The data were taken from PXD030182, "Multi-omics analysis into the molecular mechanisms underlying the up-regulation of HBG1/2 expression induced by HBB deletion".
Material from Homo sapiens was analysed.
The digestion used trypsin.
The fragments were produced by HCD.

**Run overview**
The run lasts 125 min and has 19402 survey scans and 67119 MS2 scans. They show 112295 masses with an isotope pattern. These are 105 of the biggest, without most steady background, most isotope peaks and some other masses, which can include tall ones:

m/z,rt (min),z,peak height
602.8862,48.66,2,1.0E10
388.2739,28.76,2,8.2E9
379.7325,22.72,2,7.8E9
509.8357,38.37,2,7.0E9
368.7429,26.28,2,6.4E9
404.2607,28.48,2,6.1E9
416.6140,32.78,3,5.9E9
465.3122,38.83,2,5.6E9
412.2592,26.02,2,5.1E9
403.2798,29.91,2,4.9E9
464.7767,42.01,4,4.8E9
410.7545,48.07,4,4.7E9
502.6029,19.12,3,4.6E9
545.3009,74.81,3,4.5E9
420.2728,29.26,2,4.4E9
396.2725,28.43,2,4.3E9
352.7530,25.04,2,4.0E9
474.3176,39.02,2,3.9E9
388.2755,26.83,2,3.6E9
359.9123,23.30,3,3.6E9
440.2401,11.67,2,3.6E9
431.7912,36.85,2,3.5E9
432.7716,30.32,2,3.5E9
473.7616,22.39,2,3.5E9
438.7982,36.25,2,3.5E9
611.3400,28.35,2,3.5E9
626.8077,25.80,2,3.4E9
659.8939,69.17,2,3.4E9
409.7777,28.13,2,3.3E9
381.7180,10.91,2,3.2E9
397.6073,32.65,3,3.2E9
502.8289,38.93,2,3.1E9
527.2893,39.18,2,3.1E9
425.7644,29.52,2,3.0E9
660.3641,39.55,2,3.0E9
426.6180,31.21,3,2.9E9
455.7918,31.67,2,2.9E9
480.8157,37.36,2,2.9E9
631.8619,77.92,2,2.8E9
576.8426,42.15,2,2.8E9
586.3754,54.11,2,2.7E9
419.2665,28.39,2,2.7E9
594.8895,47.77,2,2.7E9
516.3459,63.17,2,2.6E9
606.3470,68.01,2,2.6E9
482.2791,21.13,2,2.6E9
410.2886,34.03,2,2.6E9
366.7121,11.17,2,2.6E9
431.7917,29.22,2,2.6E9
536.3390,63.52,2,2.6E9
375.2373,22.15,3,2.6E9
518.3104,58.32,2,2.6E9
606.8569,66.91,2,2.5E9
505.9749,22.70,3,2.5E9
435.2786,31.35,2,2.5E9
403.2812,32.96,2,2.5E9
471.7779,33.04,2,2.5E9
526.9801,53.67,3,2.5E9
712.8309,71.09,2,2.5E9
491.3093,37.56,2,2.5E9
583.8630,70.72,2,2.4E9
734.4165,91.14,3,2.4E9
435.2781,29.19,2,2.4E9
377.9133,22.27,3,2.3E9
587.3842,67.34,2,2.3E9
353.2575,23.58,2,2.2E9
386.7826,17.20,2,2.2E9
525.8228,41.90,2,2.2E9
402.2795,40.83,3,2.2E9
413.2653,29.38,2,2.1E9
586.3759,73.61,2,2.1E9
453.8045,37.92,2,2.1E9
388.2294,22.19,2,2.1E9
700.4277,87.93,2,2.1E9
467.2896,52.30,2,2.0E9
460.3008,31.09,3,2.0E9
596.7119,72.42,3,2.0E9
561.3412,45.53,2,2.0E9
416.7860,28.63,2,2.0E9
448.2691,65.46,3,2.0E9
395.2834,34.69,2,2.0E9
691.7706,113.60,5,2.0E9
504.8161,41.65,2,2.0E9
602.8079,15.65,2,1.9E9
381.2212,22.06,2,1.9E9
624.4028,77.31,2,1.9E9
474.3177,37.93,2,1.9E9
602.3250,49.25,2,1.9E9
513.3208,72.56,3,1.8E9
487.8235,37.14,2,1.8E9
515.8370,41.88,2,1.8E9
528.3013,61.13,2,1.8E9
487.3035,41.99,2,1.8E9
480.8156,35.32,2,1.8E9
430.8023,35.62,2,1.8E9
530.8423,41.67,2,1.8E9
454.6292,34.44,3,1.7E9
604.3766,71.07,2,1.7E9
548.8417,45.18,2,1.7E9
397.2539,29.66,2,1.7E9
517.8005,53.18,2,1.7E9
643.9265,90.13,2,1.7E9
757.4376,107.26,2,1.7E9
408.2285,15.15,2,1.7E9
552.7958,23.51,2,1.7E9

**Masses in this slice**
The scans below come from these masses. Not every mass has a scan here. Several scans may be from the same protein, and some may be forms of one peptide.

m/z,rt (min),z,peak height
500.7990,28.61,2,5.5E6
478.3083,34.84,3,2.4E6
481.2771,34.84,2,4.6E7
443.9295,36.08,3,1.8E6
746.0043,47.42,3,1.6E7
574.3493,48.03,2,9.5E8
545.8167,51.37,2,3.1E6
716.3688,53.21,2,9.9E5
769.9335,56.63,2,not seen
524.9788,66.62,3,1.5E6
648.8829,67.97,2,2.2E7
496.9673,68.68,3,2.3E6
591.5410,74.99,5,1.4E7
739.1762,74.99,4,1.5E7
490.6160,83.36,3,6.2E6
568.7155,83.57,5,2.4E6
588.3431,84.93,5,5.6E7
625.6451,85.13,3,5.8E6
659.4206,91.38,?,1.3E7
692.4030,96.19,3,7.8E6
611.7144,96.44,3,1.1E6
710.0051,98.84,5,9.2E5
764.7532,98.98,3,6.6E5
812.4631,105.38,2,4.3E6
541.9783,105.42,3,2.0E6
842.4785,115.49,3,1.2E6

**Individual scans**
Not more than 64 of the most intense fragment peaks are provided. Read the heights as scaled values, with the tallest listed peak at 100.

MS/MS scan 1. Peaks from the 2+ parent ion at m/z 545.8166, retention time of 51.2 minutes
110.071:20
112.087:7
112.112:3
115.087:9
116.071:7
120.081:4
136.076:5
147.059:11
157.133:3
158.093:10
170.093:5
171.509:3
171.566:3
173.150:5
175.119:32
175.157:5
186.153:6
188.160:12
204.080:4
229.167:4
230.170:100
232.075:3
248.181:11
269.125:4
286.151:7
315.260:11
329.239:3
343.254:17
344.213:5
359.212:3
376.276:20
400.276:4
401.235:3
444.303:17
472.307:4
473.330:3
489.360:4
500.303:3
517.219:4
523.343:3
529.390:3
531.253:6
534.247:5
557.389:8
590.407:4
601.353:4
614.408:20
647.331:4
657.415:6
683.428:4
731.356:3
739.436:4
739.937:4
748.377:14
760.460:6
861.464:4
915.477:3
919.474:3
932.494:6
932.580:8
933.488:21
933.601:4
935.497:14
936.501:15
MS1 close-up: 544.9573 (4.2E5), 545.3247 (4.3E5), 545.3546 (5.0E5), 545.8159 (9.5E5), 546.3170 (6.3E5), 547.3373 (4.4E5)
Fragment ions:
y1 +R 175.12
y4 +GC[+71.0371]Q 534.25
y5 +I 647.33
y6 +T 748.38
b1 +[+229.1629]-L 343.25
b2 +T 444.30
b3 +I 557.39
b4 +G 614.41
y1-17 158.09
y2-17 286.15
y4-17 517.22
y6-17 731.36
a1 315.26
a3 529.39
Imm-R-17 112.09
tag ion 230.17
Best candidate: [+229.1629]-LTIGC[+71.0371]QR - 0.90
From: RAB6A-GEF complex partner protein 2 (RGP1, Q92546)

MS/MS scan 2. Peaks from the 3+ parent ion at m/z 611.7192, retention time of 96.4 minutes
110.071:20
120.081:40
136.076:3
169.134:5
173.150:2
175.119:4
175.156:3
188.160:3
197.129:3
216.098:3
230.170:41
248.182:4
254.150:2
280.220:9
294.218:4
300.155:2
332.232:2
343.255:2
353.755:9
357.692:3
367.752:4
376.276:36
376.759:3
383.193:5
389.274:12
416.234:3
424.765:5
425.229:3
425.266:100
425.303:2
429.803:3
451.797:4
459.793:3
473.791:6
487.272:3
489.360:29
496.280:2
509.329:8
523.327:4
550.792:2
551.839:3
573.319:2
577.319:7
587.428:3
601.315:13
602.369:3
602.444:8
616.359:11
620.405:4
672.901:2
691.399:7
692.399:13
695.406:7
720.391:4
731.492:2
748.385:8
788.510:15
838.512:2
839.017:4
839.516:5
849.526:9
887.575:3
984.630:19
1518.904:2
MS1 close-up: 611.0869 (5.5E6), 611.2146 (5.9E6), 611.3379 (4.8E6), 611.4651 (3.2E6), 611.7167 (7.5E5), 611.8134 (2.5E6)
Fragment ions:
y1 +K(tmt) 376.28
y2 +L 489.36
y3 +I 602.44
y4 +E 731.49
y5 +G 788.51
y6 +V 887.58
y7 +P 984.63
b1 +(tmt)-K(tmt) 587.43
b1^2 294.22
b2^2 +F 367.75
b3 +D 849.53
b3^2 425.27
b4^2 +P 473.79
b5^2 +V 523.33
b6^2 +G 551.84
b7^2 +E 616.36
b8^2 +I 672.90
internal PV-28 169.13
internal PV 197.13
internal PVG 254.15
internal GEI 300.16
internal PVGE 383.19
internal PVGEI 496.28
Imm-F 120.08
tag ion 230.17
Best candidate: (tmt)-K(tmt)FDPVGEILK(tmt) - 0.99
From: Little elongation complex subunit 2 (ICE2, Q659A1)
Likely co-fragmented peptide: (tmt)-GEANFFTSQMIK(tmt) (3+, m/z 611.00): b2 416.23, b3 487.27, b4 601.32, y3 620.41, b5 748.39

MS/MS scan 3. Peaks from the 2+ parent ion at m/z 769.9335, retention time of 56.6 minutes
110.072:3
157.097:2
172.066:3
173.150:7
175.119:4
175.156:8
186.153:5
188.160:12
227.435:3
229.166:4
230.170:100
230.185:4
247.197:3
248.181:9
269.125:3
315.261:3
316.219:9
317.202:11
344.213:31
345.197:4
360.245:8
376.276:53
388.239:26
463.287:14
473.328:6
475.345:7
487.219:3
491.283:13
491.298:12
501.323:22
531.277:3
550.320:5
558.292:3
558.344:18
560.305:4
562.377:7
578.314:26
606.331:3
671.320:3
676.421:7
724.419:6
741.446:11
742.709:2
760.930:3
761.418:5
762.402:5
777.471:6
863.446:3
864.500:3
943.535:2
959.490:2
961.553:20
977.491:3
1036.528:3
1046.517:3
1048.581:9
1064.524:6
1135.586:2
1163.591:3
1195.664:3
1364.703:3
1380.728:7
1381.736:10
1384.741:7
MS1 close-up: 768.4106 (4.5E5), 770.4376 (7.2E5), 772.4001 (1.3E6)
Fragment ions:
y1 +K(tmt) 376.28
y2 +V 475.35
y3 +S 562.38
y4 +N 676.42
y5 +T 777.47
y6 +S 864.50
y7 +P 961.55
y8 +S 1048.58
y9 +F 1195.66
b1 +(tmt)-N 344.21
b2 +F 491.28
b3 +S 578.31
b5 +PS 762.40
b6 +T 863.45
b7 +N 977.49
b8 +S 1064.52
b9 +V 1163.59
y7-18 943.54
b3-18 560.31
b8-18 1046.52
a1 316.22
a2 463.29
a3 550.32
a8 1036.53
precursor-18^2 760.93
precursor-17^2 761.42
internal PSTNS 487.22
tag ion 230.17
Best candidate: (tmt)-NFSPSTNSVK(tmt) - 0.99
From: Vasculin (GPBP1, Q86WP2)

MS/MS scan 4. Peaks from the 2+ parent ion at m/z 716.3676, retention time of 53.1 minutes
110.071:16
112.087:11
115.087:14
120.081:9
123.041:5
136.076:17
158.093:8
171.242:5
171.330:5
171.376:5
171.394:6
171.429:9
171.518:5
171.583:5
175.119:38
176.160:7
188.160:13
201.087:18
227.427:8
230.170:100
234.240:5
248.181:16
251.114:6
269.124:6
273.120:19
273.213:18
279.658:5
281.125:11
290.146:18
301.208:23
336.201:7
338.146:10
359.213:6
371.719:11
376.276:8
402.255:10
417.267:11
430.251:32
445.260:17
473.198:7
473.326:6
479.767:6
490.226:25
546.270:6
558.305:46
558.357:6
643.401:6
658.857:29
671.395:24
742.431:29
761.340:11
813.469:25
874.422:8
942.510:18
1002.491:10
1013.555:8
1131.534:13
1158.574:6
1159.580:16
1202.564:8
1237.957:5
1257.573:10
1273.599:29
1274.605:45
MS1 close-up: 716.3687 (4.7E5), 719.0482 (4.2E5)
Fragment ions:
y2 +RD 290.15
y4 +AE 490.23
y7 +AAE 761.34
y8 +L 874.42
y9 +Q 1002.49
y10 +E 1131.53
b1 +(tmt)-A 301.21
b2 +E 430.25
b3 +Q 558.31
b4 +L 671.40
b5 +A 742.43
b6 +A 813.47
b7 +E 942.51
b8 +A 1013.56
y2-17 273.12
y4-17 473.20
a1 273.21
a2 402.26
a4 643.40
Imm-R-17 112.09
tag ion 230.17
Best candidate: (tmt)-AEQLAAEAERD - 0.99
From: Pre-mRNA-splicing factor SYF1 (XAB2, Q9HCS7)

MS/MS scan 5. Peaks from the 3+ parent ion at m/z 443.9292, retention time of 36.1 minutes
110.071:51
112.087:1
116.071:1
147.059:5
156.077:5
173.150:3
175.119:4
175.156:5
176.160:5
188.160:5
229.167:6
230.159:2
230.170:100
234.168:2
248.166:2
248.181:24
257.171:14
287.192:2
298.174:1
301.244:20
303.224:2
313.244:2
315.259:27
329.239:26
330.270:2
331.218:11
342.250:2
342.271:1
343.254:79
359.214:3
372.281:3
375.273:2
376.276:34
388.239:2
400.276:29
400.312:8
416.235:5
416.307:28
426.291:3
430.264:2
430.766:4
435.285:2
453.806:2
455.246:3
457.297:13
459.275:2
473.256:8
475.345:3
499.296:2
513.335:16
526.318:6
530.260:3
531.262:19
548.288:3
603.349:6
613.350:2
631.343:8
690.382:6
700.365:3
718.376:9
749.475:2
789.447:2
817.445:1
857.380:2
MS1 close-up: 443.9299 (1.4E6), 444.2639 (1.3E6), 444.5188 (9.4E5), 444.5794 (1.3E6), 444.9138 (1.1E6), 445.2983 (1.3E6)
Fragment ions:
y1 +K[+229.1629] 376.28
y2 +H 513.34
y2^2 257.17
b1 +[+229.1629]-V 329.24
b2 +A 400.28
b3 +G 457.30
b4 +C[+71.0371] 631.34
b5 +S 718.38
b6 +V 817.45
b5-18 700.37
a1 301.24
a2 372.28
a4 603.35
a5 690.38
a6 789.45
Imm-H 110.07
tag ion 230.17
Best candidate: [+229.1629]-VAGC[+71.0371]SVHK[+229.1629] - 0.90
From: RNA-binding protein Raly (RALY, Q9UKM9)

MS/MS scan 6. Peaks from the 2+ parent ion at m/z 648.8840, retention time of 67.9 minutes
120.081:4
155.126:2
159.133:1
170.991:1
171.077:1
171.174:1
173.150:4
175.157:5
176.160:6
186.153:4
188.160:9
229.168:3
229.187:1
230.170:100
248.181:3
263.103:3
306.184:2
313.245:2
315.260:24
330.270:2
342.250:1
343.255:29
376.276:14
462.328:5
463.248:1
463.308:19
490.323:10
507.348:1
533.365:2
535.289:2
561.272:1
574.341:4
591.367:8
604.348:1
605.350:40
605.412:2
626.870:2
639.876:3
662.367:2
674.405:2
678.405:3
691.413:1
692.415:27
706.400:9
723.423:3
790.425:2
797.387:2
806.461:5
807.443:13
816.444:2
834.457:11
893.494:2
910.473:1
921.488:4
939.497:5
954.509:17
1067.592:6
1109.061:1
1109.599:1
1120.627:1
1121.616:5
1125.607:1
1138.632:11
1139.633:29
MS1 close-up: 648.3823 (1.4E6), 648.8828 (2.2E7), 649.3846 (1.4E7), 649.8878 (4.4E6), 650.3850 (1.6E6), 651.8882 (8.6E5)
Fragment ions:
y1 +K(tmt) 376.28
y2 +S 463.31
y3 +Q 591.37
y4 +T 692.42
y5 +D 807.44
y6 +F 954.51
b1 +(tmt)-L 343.26
b2 +F 490.32
b3 +D 605.35
b4 +T 706.40
b5 +Q 834.46
b6 +S 921.49
y3-17 574.34
y4-18 674.41
b5-18 816.44
a1 315.26
a2 462.33
a4 678.41
a5 806.46
a6 893.49
precursor-18^2 639.88
internal FD 263.10
Imm-F 120.08
tag ion 230.17
Best candidate: (tmt)-LFDTQSK(tmt) - 0.99
From: WD repeat domain phosphoinositide-interacting protein 4 (WDR45, Q9Y484)

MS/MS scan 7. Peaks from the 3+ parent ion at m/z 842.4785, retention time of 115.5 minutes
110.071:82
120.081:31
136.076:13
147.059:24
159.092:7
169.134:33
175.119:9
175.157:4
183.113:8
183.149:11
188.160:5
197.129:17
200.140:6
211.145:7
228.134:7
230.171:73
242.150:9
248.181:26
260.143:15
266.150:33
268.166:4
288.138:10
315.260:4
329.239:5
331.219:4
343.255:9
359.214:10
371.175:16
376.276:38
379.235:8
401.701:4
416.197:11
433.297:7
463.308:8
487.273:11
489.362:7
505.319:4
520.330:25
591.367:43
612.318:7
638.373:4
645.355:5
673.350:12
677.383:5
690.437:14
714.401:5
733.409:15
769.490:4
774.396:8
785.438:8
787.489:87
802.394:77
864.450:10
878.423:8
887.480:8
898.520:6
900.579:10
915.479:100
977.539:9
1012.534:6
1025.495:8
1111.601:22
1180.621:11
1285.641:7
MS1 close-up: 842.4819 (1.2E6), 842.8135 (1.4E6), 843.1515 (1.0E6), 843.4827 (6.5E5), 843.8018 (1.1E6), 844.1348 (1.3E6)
Fragment ions:
y1 +K[+229.1629] 376.28
y2 +S 463.31
y3 +G 520.33
y4 +A 591.37
y5 +V 690.44
y6 +P 787.49
y7 +I 900.58
b1 +[+229.1629]-E 359.21
b2 +Q 487.27
b3 +W 673.35
b4 +E 802.39
b5 +I 915.48
b6 +P 1012.53
b7 +V 1111.60
b8 +C[+71.0371] 1285.64
a1 331.22
a3 645.36
a4 774.40
a5 887.48
internal PV-28 169.13
internal IP-28 183.15
internal PV 197.13
internal QV-28 200.14
internal IP 211.15
internal QV 228.13
internal IQ 242.15
internal C[+71.0371]I-28 260.14
internal PVA 268.17
internal C[+71.0371]I 288.14
internal PVC[+71.0371] 371.18
internal C[+71.0371]IQ 416.20
internal PVC[+71.0371]IQ 612.32
Imm-W 159.09
tag ion 230.17
Best candidate: [+229.1629]-EQWEIPVC[+71.0371]IQVIPVAGSK[+229.1629] - 0.90
From: Little elongation complex subunit 2 (ICE2, Q659A1)

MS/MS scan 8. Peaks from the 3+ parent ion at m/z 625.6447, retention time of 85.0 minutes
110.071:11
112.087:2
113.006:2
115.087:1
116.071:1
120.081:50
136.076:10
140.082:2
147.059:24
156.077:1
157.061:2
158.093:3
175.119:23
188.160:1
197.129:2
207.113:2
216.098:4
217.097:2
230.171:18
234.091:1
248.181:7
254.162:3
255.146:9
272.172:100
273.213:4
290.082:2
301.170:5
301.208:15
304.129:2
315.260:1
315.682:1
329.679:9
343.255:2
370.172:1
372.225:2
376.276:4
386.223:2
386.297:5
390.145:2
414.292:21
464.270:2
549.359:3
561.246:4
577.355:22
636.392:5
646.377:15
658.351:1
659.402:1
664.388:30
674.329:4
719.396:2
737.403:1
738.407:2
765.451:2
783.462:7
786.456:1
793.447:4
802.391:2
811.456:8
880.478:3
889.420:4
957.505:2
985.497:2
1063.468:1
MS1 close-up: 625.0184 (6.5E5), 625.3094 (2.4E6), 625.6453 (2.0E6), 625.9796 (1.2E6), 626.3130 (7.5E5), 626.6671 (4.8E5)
Fragment ions:
y1 +R 175.12
y2 +P 272.17
y4 +C[+71.0371]D 561.25
y5 +I 674.33
y6 +Q 802.39
y7 +S 889.42
y8 +C[+71.0371] 1063.47
b1 +[+229.1629]-A 301.21
b2 +I 414.29
b3 +Y 577.36
b4 +S 664.39
b5 +F 811.46
b6 +C[+71.0371] 985.50
y1-17 158.09
y2-18 254.16
y2-17 255.15
y3-17 370.17
b4-18 646.38
b5-18 793.45
a1 273.21
a2 386.30
a3 549.36
a4 636.39
a5 783.46
a6 957.51
internal SQ 216.10
internal C[+71.0371]D 290.08
internal C[+71.0371]SQ 390.15
Imm-R-17 112.09
Imm-F 120.08
Imm-Y 136.08
tag ion 230.17
Best candidate: [+229.1629]-AIYSFC[+71.0371]SQIC[+71.0371]DPR isolated at M+1 - 0.90
From: Pre-mRNA-splicing factor SYF1 (XAB2, Q9HCS7)

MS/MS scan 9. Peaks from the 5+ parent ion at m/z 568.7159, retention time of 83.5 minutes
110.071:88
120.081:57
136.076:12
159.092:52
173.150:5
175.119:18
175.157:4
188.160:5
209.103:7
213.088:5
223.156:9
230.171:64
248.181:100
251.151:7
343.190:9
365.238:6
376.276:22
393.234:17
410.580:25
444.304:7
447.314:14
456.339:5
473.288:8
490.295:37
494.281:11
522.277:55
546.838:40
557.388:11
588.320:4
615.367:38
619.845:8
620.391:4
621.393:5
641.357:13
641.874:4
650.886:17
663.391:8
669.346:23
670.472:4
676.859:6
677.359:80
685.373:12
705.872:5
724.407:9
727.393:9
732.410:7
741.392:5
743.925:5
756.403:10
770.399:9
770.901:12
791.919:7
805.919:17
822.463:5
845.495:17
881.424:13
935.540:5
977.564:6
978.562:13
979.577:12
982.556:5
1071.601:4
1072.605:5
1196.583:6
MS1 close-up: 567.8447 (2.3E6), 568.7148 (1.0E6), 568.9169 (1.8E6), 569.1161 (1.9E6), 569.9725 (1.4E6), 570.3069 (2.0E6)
Fragment ions: no ion series assigned
Best candidate: no reliable match

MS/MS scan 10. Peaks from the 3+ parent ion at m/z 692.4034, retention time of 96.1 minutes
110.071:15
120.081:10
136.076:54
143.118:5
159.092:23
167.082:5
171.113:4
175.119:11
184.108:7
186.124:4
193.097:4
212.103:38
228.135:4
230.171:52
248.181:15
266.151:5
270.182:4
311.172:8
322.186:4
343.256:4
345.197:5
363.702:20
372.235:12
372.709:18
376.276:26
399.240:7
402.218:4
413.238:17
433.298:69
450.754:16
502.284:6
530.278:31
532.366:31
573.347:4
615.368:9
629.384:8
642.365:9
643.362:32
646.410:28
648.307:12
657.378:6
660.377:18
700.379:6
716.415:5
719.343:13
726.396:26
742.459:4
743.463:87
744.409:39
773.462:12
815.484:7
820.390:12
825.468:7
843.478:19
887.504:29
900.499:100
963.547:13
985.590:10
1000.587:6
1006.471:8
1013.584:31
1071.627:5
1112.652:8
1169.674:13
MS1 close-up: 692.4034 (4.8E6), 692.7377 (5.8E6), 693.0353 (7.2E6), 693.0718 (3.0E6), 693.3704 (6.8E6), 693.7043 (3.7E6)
Fragment ions:
y1 +K(tmt) 376.28
y2 +G 433.30
y3 +V 532.37
y4 +N 646.41
y5 +P 743.46
y5^2 372.24
y7 +GY 963.55
y13^2 773.46
b1 +(tmt)-D 345.20
b2 +G 402.22
b3 +Q 530.28
b4 +L 643.36
b5 +T 744.41
b6 +V 843.48
b7 +G 900.50
b8 +L 1013.58
b9 +V 1112.65
b10 +G 1169.67
y4-17 629.38
b5-18 726.40
b6-18 825.47
a3 502.28
a4 615.37
a5 716.42
a6 815.48
a8 985.59
internal GL-28 143.12
internal GL 171.11
internal PN-28 184.11
internal PN 212.10
internal VGL 270.18
internal PNV 311.17
Imm-Y 136.08
tag ion 230.17
Best candidate: (tmt)-DGQLTVGLVGYPNVGK(tmt) - 0.99
From: Large subunit GTPase 1 homolog (LSG1, Q9H089)

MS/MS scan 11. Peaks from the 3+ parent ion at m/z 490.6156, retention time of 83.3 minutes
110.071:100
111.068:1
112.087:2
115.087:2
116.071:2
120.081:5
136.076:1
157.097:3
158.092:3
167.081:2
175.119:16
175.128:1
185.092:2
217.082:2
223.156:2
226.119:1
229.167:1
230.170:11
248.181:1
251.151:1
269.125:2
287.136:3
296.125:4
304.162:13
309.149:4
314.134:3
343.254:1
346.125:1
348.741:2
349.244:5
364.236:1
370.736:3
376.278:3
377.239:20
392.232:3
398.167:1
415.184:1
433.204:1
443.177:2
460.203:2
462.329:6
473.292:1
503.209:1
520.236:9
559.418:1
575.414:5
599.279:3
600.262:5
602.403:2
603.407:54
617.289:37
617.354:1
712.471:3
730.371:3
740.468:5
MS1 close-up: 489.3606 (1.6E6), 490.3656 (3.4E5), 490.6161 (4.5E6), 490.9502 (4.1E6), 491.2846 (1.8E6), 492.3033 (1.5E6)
Fragment ions:
y1 +R 175.12
y2 +E 304.16
y3 +E 433.20
y4 +S 520.24
y5 +P 617.29
y5^2 309.15
y6 +I 730.37
b1 +(tmt)-F 377.24
b3 +IL 603.41
b4 +H 740.47
b4^2 370.74
y1-17 158.09
y2-17 287.14
y4-17 503.21
y5-18 599.28
y5-17 600.26
a1 349.24
a2 462.33
a3 575.41
a4 712.47
internal PS-28 157.10
internal PS-18 167.08
internal PS 185.09
internal SE 217.08
internal LH-28 223.16
internal LH 251.15
internal PSE-18 296.13
internal PSE 314.13
internal SEE 346.13
internal ILH 364.24
internal PSEE 443.18
Imm-H 110.07
Imm-R-17 112.09
Imm-F 120.08
tag ion 230.17
Best candidate: (tmt)-FILHIPSEER - 0.99
From: m7GpppN-mRNA hydrolase (DCP2, Q8IU60)

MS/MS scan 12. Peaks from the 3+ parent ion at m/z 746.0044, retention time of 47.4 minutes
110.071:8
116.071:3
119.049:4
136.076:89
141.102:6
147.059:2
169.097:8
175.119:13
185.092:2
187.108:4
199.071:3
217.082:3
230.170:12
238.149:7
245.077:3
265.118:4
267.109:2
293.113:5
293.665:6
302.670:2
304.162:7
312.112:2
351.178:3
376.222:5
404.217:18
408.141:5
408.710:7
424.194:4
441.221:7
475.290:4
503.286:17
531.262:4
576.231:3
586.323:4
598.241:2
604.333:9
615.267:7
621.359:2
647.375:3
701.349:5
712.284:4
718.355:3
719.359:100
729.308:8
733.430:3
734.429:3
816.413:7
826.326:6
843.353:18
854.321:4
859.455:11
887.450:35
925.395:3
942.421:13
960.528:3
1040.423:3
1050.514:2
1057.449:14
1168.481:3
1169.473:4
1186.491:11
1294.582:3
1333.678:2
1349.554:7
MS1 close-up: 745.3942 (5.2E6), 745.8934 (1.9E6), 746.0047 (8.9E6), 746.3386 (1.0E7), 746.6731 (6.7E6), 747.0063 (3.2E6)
Fragment ions:
y1 +R 175.12
y2 +E 304.16
y3 +H 441.22
y4 +C[+71.0371] 615.27
y5 +N 729.31
y6 +N 843.35
y7 +V 942.42
y8 +D 1057.45
y9 +E 1186.49
y10 +Y 1349.55
b1 +[+229.1629]-C[+71.0371] 404.22
b2 +V 503.29
b3 +T 604.33
b4 +D 719.36
b5 +P 816.41
b6 +A 887.45
b7 +Y 1050.51
b9 +ED 1294.58
y3-17 424.19
y4-17 598.24
y5-17 712.28
y6-17 826.33
y7-17 925.40
y8-17 1040.42
y9-18 1168.48
y9-17 1169.47
b3-18 586.32
b4-18 701.35
a1 376.22
a2 475.29
a6 859.46
internal PA-28 141.10
internal PA 169.10
internal TD-18 199.07
internal TD 217.08
internal ED 245.08
internal YE-28 265.12
internal HE 267.11
internal YE 293.11
internal C[+71.0371]H 312.11
internal YED 408.14
internal PAYED 576.23
Imm-H 110.07
Imm-Y 136.08
tag ion 230.17
Best candidate: [+229.1629]-C[+71.0371]VTDPAYEDVNNC[+71.0371]HER - 0.90
From: Pre-mRNA-splicing factor SYF1 (XAB2, Q9HCS7)

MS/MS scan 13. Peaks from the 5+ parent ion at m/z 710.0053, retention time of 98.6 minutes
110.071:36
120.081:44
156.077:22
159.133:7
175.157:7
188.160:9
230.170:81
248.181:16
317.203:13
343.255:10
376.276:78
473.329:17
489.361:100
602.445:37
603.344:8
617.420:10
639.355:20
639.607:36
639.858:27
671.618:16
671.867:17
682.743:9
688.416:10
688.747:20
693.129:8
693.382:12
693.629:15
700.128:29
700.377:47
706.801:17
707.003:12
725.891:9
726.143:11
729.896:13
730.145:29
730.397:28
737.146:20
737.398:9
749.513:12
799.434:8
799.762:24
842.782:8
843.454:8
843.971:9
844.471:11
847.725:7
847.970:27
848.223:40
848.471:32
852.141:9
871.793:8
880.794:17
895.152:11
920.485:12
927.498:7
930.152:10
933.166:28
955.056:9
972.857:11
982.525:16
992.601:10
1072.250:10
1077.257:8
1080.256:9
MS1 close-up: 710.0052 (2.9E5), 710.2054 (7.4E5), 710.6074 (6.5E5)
Fragment ions: no ion series assigned
Best candidate: no reliable match

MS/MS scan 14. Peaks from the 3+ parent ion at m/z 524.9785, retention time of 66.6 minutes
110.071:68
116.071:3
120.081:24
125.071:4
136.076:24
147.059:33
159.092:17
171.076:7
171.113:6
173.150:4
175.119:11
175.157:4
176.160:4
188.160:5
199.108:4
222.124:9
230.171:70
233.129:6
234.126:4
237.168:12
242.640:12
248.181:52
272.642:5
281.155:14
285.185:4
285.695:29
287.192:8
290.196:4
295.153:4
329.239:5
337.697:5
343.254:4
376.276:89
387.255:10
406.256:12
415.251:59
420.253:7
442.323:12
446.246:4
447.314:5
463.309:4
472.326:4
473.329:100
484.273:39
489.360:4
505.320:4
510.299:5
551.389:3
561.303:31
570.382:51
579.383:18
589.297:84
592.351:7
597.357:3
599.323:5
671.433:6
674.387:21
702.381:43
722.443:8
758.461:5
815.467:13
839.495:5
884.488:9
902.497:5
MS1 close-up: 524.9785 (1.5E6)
Fragment ions:
y1 +K[+229.1629] 376.28
y2 +P 473.33
y2^2 237.17
y3 +P 570.38
y3^2 285.70
y4 +T 671.43
y5 +S 758.46
b1 +[+229.1629]-G 287.19
b2 +Q 415.25
b3 +C[+71.0371] 589.30
b4 +I 702.38
b5 +L 815.47
b6 +S 902.50
b6-18 884.49
a2 387.26
a3 561.30
a4 674.39
internal TP-28 171.11
internal TP 199.11
tag ion 230.17
Best candidate: [+229.1629]-GQC[+71.0371]ILSTPPK[+229.1629] - 0.90
From: RAB6A-GEF complex partner protein 2 (RGP1, Q92546)

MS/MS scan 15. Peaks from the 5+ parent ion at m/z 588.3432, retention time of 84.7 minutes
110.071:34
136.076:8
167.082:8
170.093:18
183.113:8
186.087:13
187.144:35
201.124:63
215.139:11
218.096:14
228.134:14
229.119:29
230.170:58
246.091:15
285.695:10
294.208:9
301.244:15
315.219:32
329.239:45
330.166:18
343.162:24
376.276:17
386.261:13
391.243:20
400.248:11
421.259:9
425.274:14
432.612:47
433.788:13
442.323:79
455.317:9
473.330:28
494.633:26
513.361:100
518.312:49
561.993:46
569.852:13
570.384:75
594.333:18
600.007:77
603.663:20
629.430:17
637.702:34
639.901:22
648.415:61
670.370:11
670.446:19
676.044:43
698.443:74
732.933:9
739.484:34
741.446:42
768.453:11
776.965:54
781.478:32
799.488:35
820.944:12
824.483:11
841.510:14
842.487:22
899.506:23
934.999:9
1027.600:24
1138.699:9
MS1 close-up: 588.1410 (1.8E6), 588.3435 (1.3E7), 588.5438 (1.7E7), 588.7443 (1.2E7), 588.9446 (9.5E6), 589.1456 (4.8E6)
Fragment ions:
y1 +K(tmt) 376.28
y2 +P 473.33
y3 +R 629.43
y3^2 315.22
y5 +PD 841.51
y5^2 421.26
y7^2 +PK(tmt) 648.42
y7^3 432.61
y9^2 +GE 741.45
y9^3 494.63
y10^2 +A 776.97
y10^3 518.31
y11^2 +M 842.49
y11^3 561.99
y12^2 +N 899.51
y12^3 600.01
y13^3 +I 637.70
y14^3 +D 676.04
b1 +(tmt)-V 329.24
b2 +L 442.32
b3 +A 513.36
b4 +G 570.38
b5 +Q 698.44
b6 +T 799.49
b8 +LD 1027.60
y2-18 455.32
y5-17 824.48
y7-17^2 639.90
y9-17^2 732.93
y10-17^2 768.45
b6-18 781.48
a1 301.24
a5 670.45
internal GQ 186.09
internal TL-28 187.14
internal LD-28 201.12
internal TL 215.14
internal NM-28 218.10
internal IN 228.13
internal LD 229.12
internal NM 246.09
internal TLD 330.17
internal DIN 343.16
tag ion 230.17
Best candidate: (tmt)-VLAGQTLDINMAGEPK(tmt)PDRPK(tmt) - 0.99
From: RNA-binding protein Raly (RALY, Q9UKM9)

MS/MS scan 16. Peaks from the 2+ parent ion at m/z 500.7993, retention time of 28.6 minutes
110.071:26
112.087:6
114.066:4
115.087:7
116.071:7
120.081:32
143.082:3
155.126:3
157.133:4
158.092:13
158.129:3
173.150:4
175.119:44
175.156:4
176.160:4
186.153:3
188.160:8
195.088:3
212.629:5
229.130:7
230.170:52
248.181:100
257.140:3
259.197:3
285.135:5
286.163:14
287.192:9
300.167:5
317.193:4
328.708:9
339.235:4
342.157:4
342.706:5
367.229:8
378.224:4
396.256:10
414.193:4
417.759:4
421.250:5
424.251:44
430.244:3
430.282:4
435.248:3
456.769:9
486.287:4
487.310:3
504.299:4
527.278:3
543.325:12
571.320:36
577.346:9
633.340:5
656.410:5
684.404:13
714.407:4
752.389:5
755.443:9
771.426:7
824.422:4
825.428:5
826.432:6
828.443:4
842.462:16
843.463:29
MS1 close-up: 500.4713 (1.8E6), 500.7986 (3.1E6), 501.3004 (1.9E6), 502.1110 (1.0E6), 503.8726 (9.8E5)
Fragment ions:
y1 +R 175.12
y3 +AA 317.19
y4 +I 430.28
y5 +F 577.35
y6 +H 714.41
b1 +(tmt)-G 287.19
b2 +H 424.25
b3 +F 571.32
b4 +I 684.40
b4^2 342.71
b5 +A 755.44
b5^2 378.22
y1-17 158.09
y2-17 229.13
y3-17 300.17
a1 259.20
a2 396.26
a3 543.33
a4 656.41
internal AA-28 115.09
internal AA 143.08
internal HF-28 257.14
internal HF 285.14
Imm-H 110.07
Imm-R-17 112.09
Imm-F 120.08
tag ion 230.17
Best candidate: (tmt)-GHFIAAR - 0.99
From: UDP-N-acetylglucosamine--dolichyl-phosphate N-acetylglucosaminephosphotransferase (DPAGT1, Q9H3H5)

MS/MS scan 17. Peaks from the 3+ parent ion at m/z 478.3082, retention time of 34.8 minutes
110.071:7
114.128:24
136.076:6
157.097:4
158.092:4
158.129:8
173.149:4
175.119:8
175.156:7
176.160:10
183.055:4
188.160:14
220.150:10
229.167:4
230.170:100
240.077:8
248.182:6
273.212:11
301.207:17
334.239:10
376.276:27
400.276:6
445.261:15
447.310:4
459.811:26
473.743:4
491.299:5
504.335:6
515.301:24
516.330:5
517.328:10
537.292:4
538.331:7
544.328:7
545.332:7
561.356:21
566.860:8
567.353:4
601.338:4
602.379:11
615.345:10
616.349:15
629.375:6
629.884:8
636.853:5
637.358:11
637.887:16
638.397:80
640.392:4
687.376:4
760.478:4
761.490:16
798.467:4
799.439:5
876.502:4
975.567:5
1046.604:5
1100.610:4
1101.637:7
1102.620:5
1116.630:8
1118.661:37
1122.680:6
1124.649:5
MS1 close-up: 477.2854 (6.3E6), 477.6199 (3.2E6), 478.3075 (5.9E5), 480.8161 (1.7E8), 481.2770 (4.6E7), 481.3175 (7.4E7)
Fragment ions:
y1 +K(tmt) 376.28
y3 +QG 561.36
y4^2 +K(tmt) 459.81
y5^2 +D 517.33
y6^2 +V 566.86
b1 +(tmt)-A 301.21
b2 +V 400.28
b3 +D 515.30
y3-17 544.33
a1 273.21
tag ion 230.17
Best candidate: (tmt)-AVDK(tmt)QGK(tmt) - 0.98
From: Ankyrin repeat and death domain-containing protein 1B (ANKDD1B, A6NHY2)

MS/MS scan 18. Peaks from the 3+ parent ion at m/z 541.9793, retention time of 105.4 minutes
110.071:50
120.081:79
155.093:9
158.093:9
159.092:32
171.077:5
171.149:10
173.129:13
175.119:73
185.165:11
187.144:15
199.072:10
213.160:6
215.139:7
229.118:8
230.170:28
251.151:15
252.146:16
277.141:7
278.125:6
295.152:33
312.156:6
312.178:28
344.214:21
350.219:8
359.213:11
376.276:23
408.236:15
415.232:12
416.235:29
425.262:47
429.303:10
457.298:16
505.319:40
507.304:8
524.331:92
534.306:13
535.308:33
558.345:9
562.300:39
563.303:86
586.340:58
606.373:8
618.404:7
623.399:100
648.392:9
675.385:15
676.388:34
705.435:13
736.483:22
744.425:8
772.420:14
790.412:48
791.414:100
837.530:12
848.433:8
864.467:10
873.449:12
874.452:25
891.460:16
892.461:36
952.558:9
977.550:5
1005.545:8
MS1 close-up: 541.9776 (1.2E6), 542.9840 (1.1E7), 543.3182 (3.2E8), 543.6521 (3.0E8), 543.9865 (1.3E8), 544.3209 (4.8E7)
Fragment ions:
y1 +K(tmt) 376.28
y2 +E 505.32
y3 +I 618.40
y4 +S 705.44
b1 +(tmt)-N 344.21
b2 +I 457.30
b3 +E 586.34
b4 +W 772.42
a2 429.30
a3 558.35
a4 744.43
Imm-F 120.08
Imm-W 159.09
tag ion 230.17
Best candidate: (tmt)-NIEWFSIEK(tmt) - 0.99
From: m7GpppN-mRNA hydrolase (DCP2, Q8IU60)

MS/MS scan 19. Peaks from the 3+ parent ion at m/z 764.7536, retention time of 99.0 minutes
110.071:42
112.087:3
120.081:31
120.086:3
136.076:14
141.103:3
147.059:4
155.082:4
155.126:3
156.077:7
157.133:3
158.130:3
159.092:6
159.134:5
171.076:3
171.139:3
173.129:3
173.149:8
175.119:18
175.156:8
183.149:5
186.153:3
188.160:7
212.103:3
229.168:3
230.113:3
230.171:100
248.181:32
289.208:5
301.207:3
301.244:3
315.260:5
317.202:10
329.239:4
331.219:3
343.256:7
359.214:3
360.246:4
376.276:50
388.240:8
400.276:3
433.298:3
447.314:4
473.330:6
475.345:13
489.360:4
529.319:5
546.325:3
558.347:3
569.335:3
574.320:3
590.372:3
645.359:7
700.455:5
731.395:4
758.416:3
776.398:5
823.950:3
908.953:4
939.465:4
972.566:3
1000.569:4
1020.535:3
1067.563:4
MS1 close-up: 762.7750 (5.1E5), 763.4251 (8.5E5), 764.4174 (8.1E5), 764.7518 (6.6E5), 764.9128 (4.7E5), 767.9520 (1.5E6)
Fragment ions:
y1 +K(tmt) 376.28
y2 +V 475.35
y3 +D 590.37
y9^2 823.95
b1 +(tmt)-S 317.20
b2 +A 388.24
b3 +W 574.32
b4 +A 645.36
b5 +M 776.40
b6 +Y 939.47
b11^2 908.95
a1 289.21
a2 360.25
a3 546.33
Imm-F 120.08
Imm-Y 136.08
Imm-W 159.09
tag ion 230.17
Best candidate: (tmt)-SAWAMYFEK(tmt)EDVK(tmt) isolated at M+1 - 0.99
From: Large subunit GTPase 1 homolog (LSG1, Q9H089)

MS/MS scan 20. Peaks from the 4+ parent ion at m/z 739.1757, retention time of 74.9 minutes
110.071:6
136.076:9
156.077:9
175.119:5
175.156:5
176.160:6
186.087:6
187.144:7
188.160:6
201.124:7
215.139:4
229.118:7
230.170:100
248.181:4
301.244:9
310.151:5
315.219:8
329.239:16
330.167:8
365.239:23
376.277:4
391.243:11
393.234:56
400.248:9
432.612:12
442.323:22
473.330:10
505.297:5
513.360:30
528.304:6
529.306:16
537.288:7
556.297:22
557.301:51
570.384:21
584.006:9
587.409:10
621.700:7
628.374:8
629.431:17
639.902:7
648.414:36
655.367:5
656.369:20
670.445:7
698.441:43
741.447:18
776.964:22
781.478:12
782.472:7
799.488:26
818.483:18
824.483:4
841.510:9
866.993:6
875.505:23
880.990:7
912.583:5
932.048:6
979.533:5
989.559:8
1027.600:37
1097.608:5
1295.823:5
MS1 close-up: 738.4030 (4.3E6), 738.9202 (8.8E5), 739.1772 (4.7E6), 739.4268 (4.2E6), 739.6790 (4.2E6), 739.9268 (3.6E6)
Relative to scan 15, this peptide measures about 15.99 Da heavier. The peaks in common include that scan's y2, y3, y3^2, y5, y7^2, y7^3, y9^2 and y10^2.
Fragment ions:
y1 +K(tmt) 376.28
y2 +P 473.33
y3 +R 629.43
y3^2 315.22
y5 +PD 841.51
y7 +PK(tmt) 1295.82
y7^2 648.41
y7^3 432.61
y9^2 +GE 741.45
y10^2 +A 776.96
b1 +(tmt)-V 329.24
b2 +L 442.32
b3 +A 513.36
b4 +G 570.38
b5 +Q 698.44
b6 +T 799.49
b8 +LD 1027.60
y5-17 824.48
y7-17^2 639.90
b6-18 781.48
a1 301.24
a5 670.45
internal GQ 186.09
internal TL-28 187.14
internal LD-28 201.12
internal TL 215.14
internal LD 229.12
internal TLD 330.17
tag ion 230.17
Best candidate: (tmt)-VLAGQTLDINM(ox)AGEPK(tmt)PDRPK(tmt) - 0.99
From: RNA-binding protein Raly (RALY, Q9UKM9)

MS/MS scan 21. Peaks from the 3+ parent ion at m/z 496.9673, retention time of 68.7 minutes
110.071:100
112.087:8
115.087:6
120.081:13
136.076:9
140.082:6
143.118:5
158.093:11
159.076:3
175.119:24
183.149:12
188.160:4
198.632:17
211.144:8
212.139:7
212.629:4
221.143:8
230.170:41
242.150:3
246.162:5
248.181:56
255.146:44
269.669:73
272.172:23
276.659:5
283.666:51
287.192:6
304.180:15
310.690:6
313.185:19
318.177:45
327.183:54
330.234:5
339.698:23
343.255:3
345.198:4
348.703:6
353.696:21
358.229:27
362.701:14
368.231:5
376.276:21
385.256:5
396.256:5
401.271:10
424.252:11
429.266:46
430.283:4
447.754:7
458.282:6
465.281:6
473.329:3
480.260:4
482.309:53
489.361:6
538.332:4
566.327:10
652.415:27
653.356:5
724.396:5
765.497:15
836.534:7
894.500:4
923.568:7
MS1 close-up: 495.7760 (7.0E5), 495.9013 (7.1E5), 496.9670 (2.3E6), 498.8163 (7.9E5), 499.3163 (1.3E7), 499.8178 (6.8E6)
Fragment ions:
y1 +R 175.12
y2 +P 272.17
y3 +L 385.26
y4 +P 482.31
y6 +GI 652.42
y7 +L 765.50
y8 +A 836.53
y9 +S 923.57
b1 +(tmt)-Q 358.23
b2 +A 429.27
b3 +H 566.33
b3^2 283.67
b4 +S 653.36
b4^2 327.18
b5 +A 724.40
b5^2 362.70
b7 +LG 894.50
b7^2 447.75
y1-17 158.09
y2-17 255.15
y3-17 368.23
y4-17 465.28
b4-18^2 318.18
b5-18^2 353.70
a1 330.23
a2 401.27
a3 538.33
internal SA 159.08
internal IP-28 183.15
internal IP 211.14
internal ALG 242.15
Imm-H 110.07
Imm-R-17 112.09
tag ion 230.17
Best candidate: (tmt)-QAHSALGIPLPR - 0.99
From: Armadillo repeat-containing protein 7 (ARMC7, Q9H6L4)

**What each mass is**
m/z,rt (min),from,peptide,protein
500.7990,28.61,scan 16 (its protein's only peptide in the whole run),(tmt)-GHFIAAR,DPAGT1 (rests on one peptide)
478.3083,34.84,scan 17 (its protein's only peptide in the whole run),(tmt)-AVDK(tmt)QGK(tmt),ANKDD1B (rests on one peptide)
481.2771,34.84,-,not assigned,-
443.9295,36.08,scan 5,[+229.1629]-VAGC[+71.0371]SVHK[+229.1629],RALY
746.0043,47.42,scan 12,[+229.1629]-C[+71.0371]VTDPAYEDVNNC[+71.0371]HER,XAB2
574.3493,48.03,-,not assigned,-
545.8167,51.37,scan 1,[+229.1629]-LTIGC[+71.0371]QR,RGP1
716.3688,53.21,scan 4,(tmt)-AEQLAAEAERD,XAB2
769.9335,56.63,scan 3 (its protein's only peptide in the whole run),(tmt)-NFSPSTNSVK(tmt),GPBP1 (rests on one peptide)
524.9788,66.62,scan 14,[+229.1629]-GQC[+71.0371]ILSTPPK[+229.1629],RGP1
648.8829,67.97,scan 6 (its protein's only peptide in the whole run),(tmt)-LFDTQSK(tmt),WDR45 (rests on one peptide)
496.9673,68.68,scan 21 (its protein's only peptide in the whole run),(tmt)-QAHSALGIPLPR,ARMC7 (rests on one peptide)
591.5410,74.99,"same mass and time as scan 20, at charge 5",(tmt)-VLAGQTLDINM(ox)AGEPK(tmt)PDRPK(tmt),RALY
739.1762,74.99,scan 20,(tmt)-VLAGQTLDINM(ox)AGEPK(tmt)PDRPK(tmt),RALY
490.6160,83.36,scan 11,(tmt)-FILHIPSEER,DCP2
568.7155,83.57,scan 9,not assigned,-
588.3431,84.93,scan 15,(tmt)-VLAGQTLDINMAGEPK(tmt)PDRPK(tmt),RALY
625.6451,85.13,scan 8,[+229.1629]-AIYSFC[+71.0371]SQIC[+71.0371]DPR isolated at M+1,XAB2
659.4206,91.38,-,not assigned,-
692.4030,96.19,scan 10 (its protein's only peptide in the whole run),(tmt)-DGQLTVGLVGYPNVGK(tmt),LSG1 (rests on one peptide)
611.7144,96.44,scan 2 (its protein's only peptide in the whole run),(tmt)-K(tmt)FDPVGEILK(tmt),ICE2 (rests on one peptide)
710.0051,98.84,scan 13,not assigned,-
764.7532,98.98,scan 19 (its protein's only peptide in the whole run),(tmt)-SAWAMYFEK(tmt)EDVK(tmt) isolated at M+1,LSG1 (rests on one peptide)
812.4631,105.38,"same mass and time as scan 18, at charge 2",(tmt)-NIEWFSIEK(tmt),DCP2
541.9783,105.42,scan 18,(tmt)-NIEWFSIEK(tmt),DCP2
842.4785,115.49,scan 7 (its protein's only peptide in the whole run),[+229.1629]-EQWEIPVC[+71.0371]IQVIPVAGSK[+229.1629],ICE2 (rests on one peptide)

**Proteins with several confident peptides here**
- Scans 1 and 14: 2 peptides of RAB6A-GEF complex partner protein 2 (RGP1, Q92546). These scans cover residues 88-97 and 138-144 of its 391 residues.
- Scans 2 and 7: 2 peptides of Little elongation complex subunit 2 (ICE2, Q659A1). These scans cover residues 300-317 and 641-650 of its 982 residues.
- Scans 4, 8 and 12: 3 peptides of Pre-mRNA-splicing factor SYF1 (XAB2, Q9HCS7). These scans cover residues 86-101, 686-698 and 776-786 of its 855 residues.
- Scans 5, 15 and 20: 2 peptides of RNA-binding protein Raly (RALY, Q9UKM9). These scans cover residues 48-55 and 79-99 of its 306 residues.
- Scans 10 and 19: 2 peptides of Large subunit GTPase 1 homolog (LSG1, Q9H089). These scans cover residues 223-235 and 384-399 of its 658 residues.
- Scans 11 and 18: 2 peptides of m7GpppN-mRNA hydrolase (DCP2, Q8IU60). These scans cover residues 20-29 and 196-204 of its 420 residues.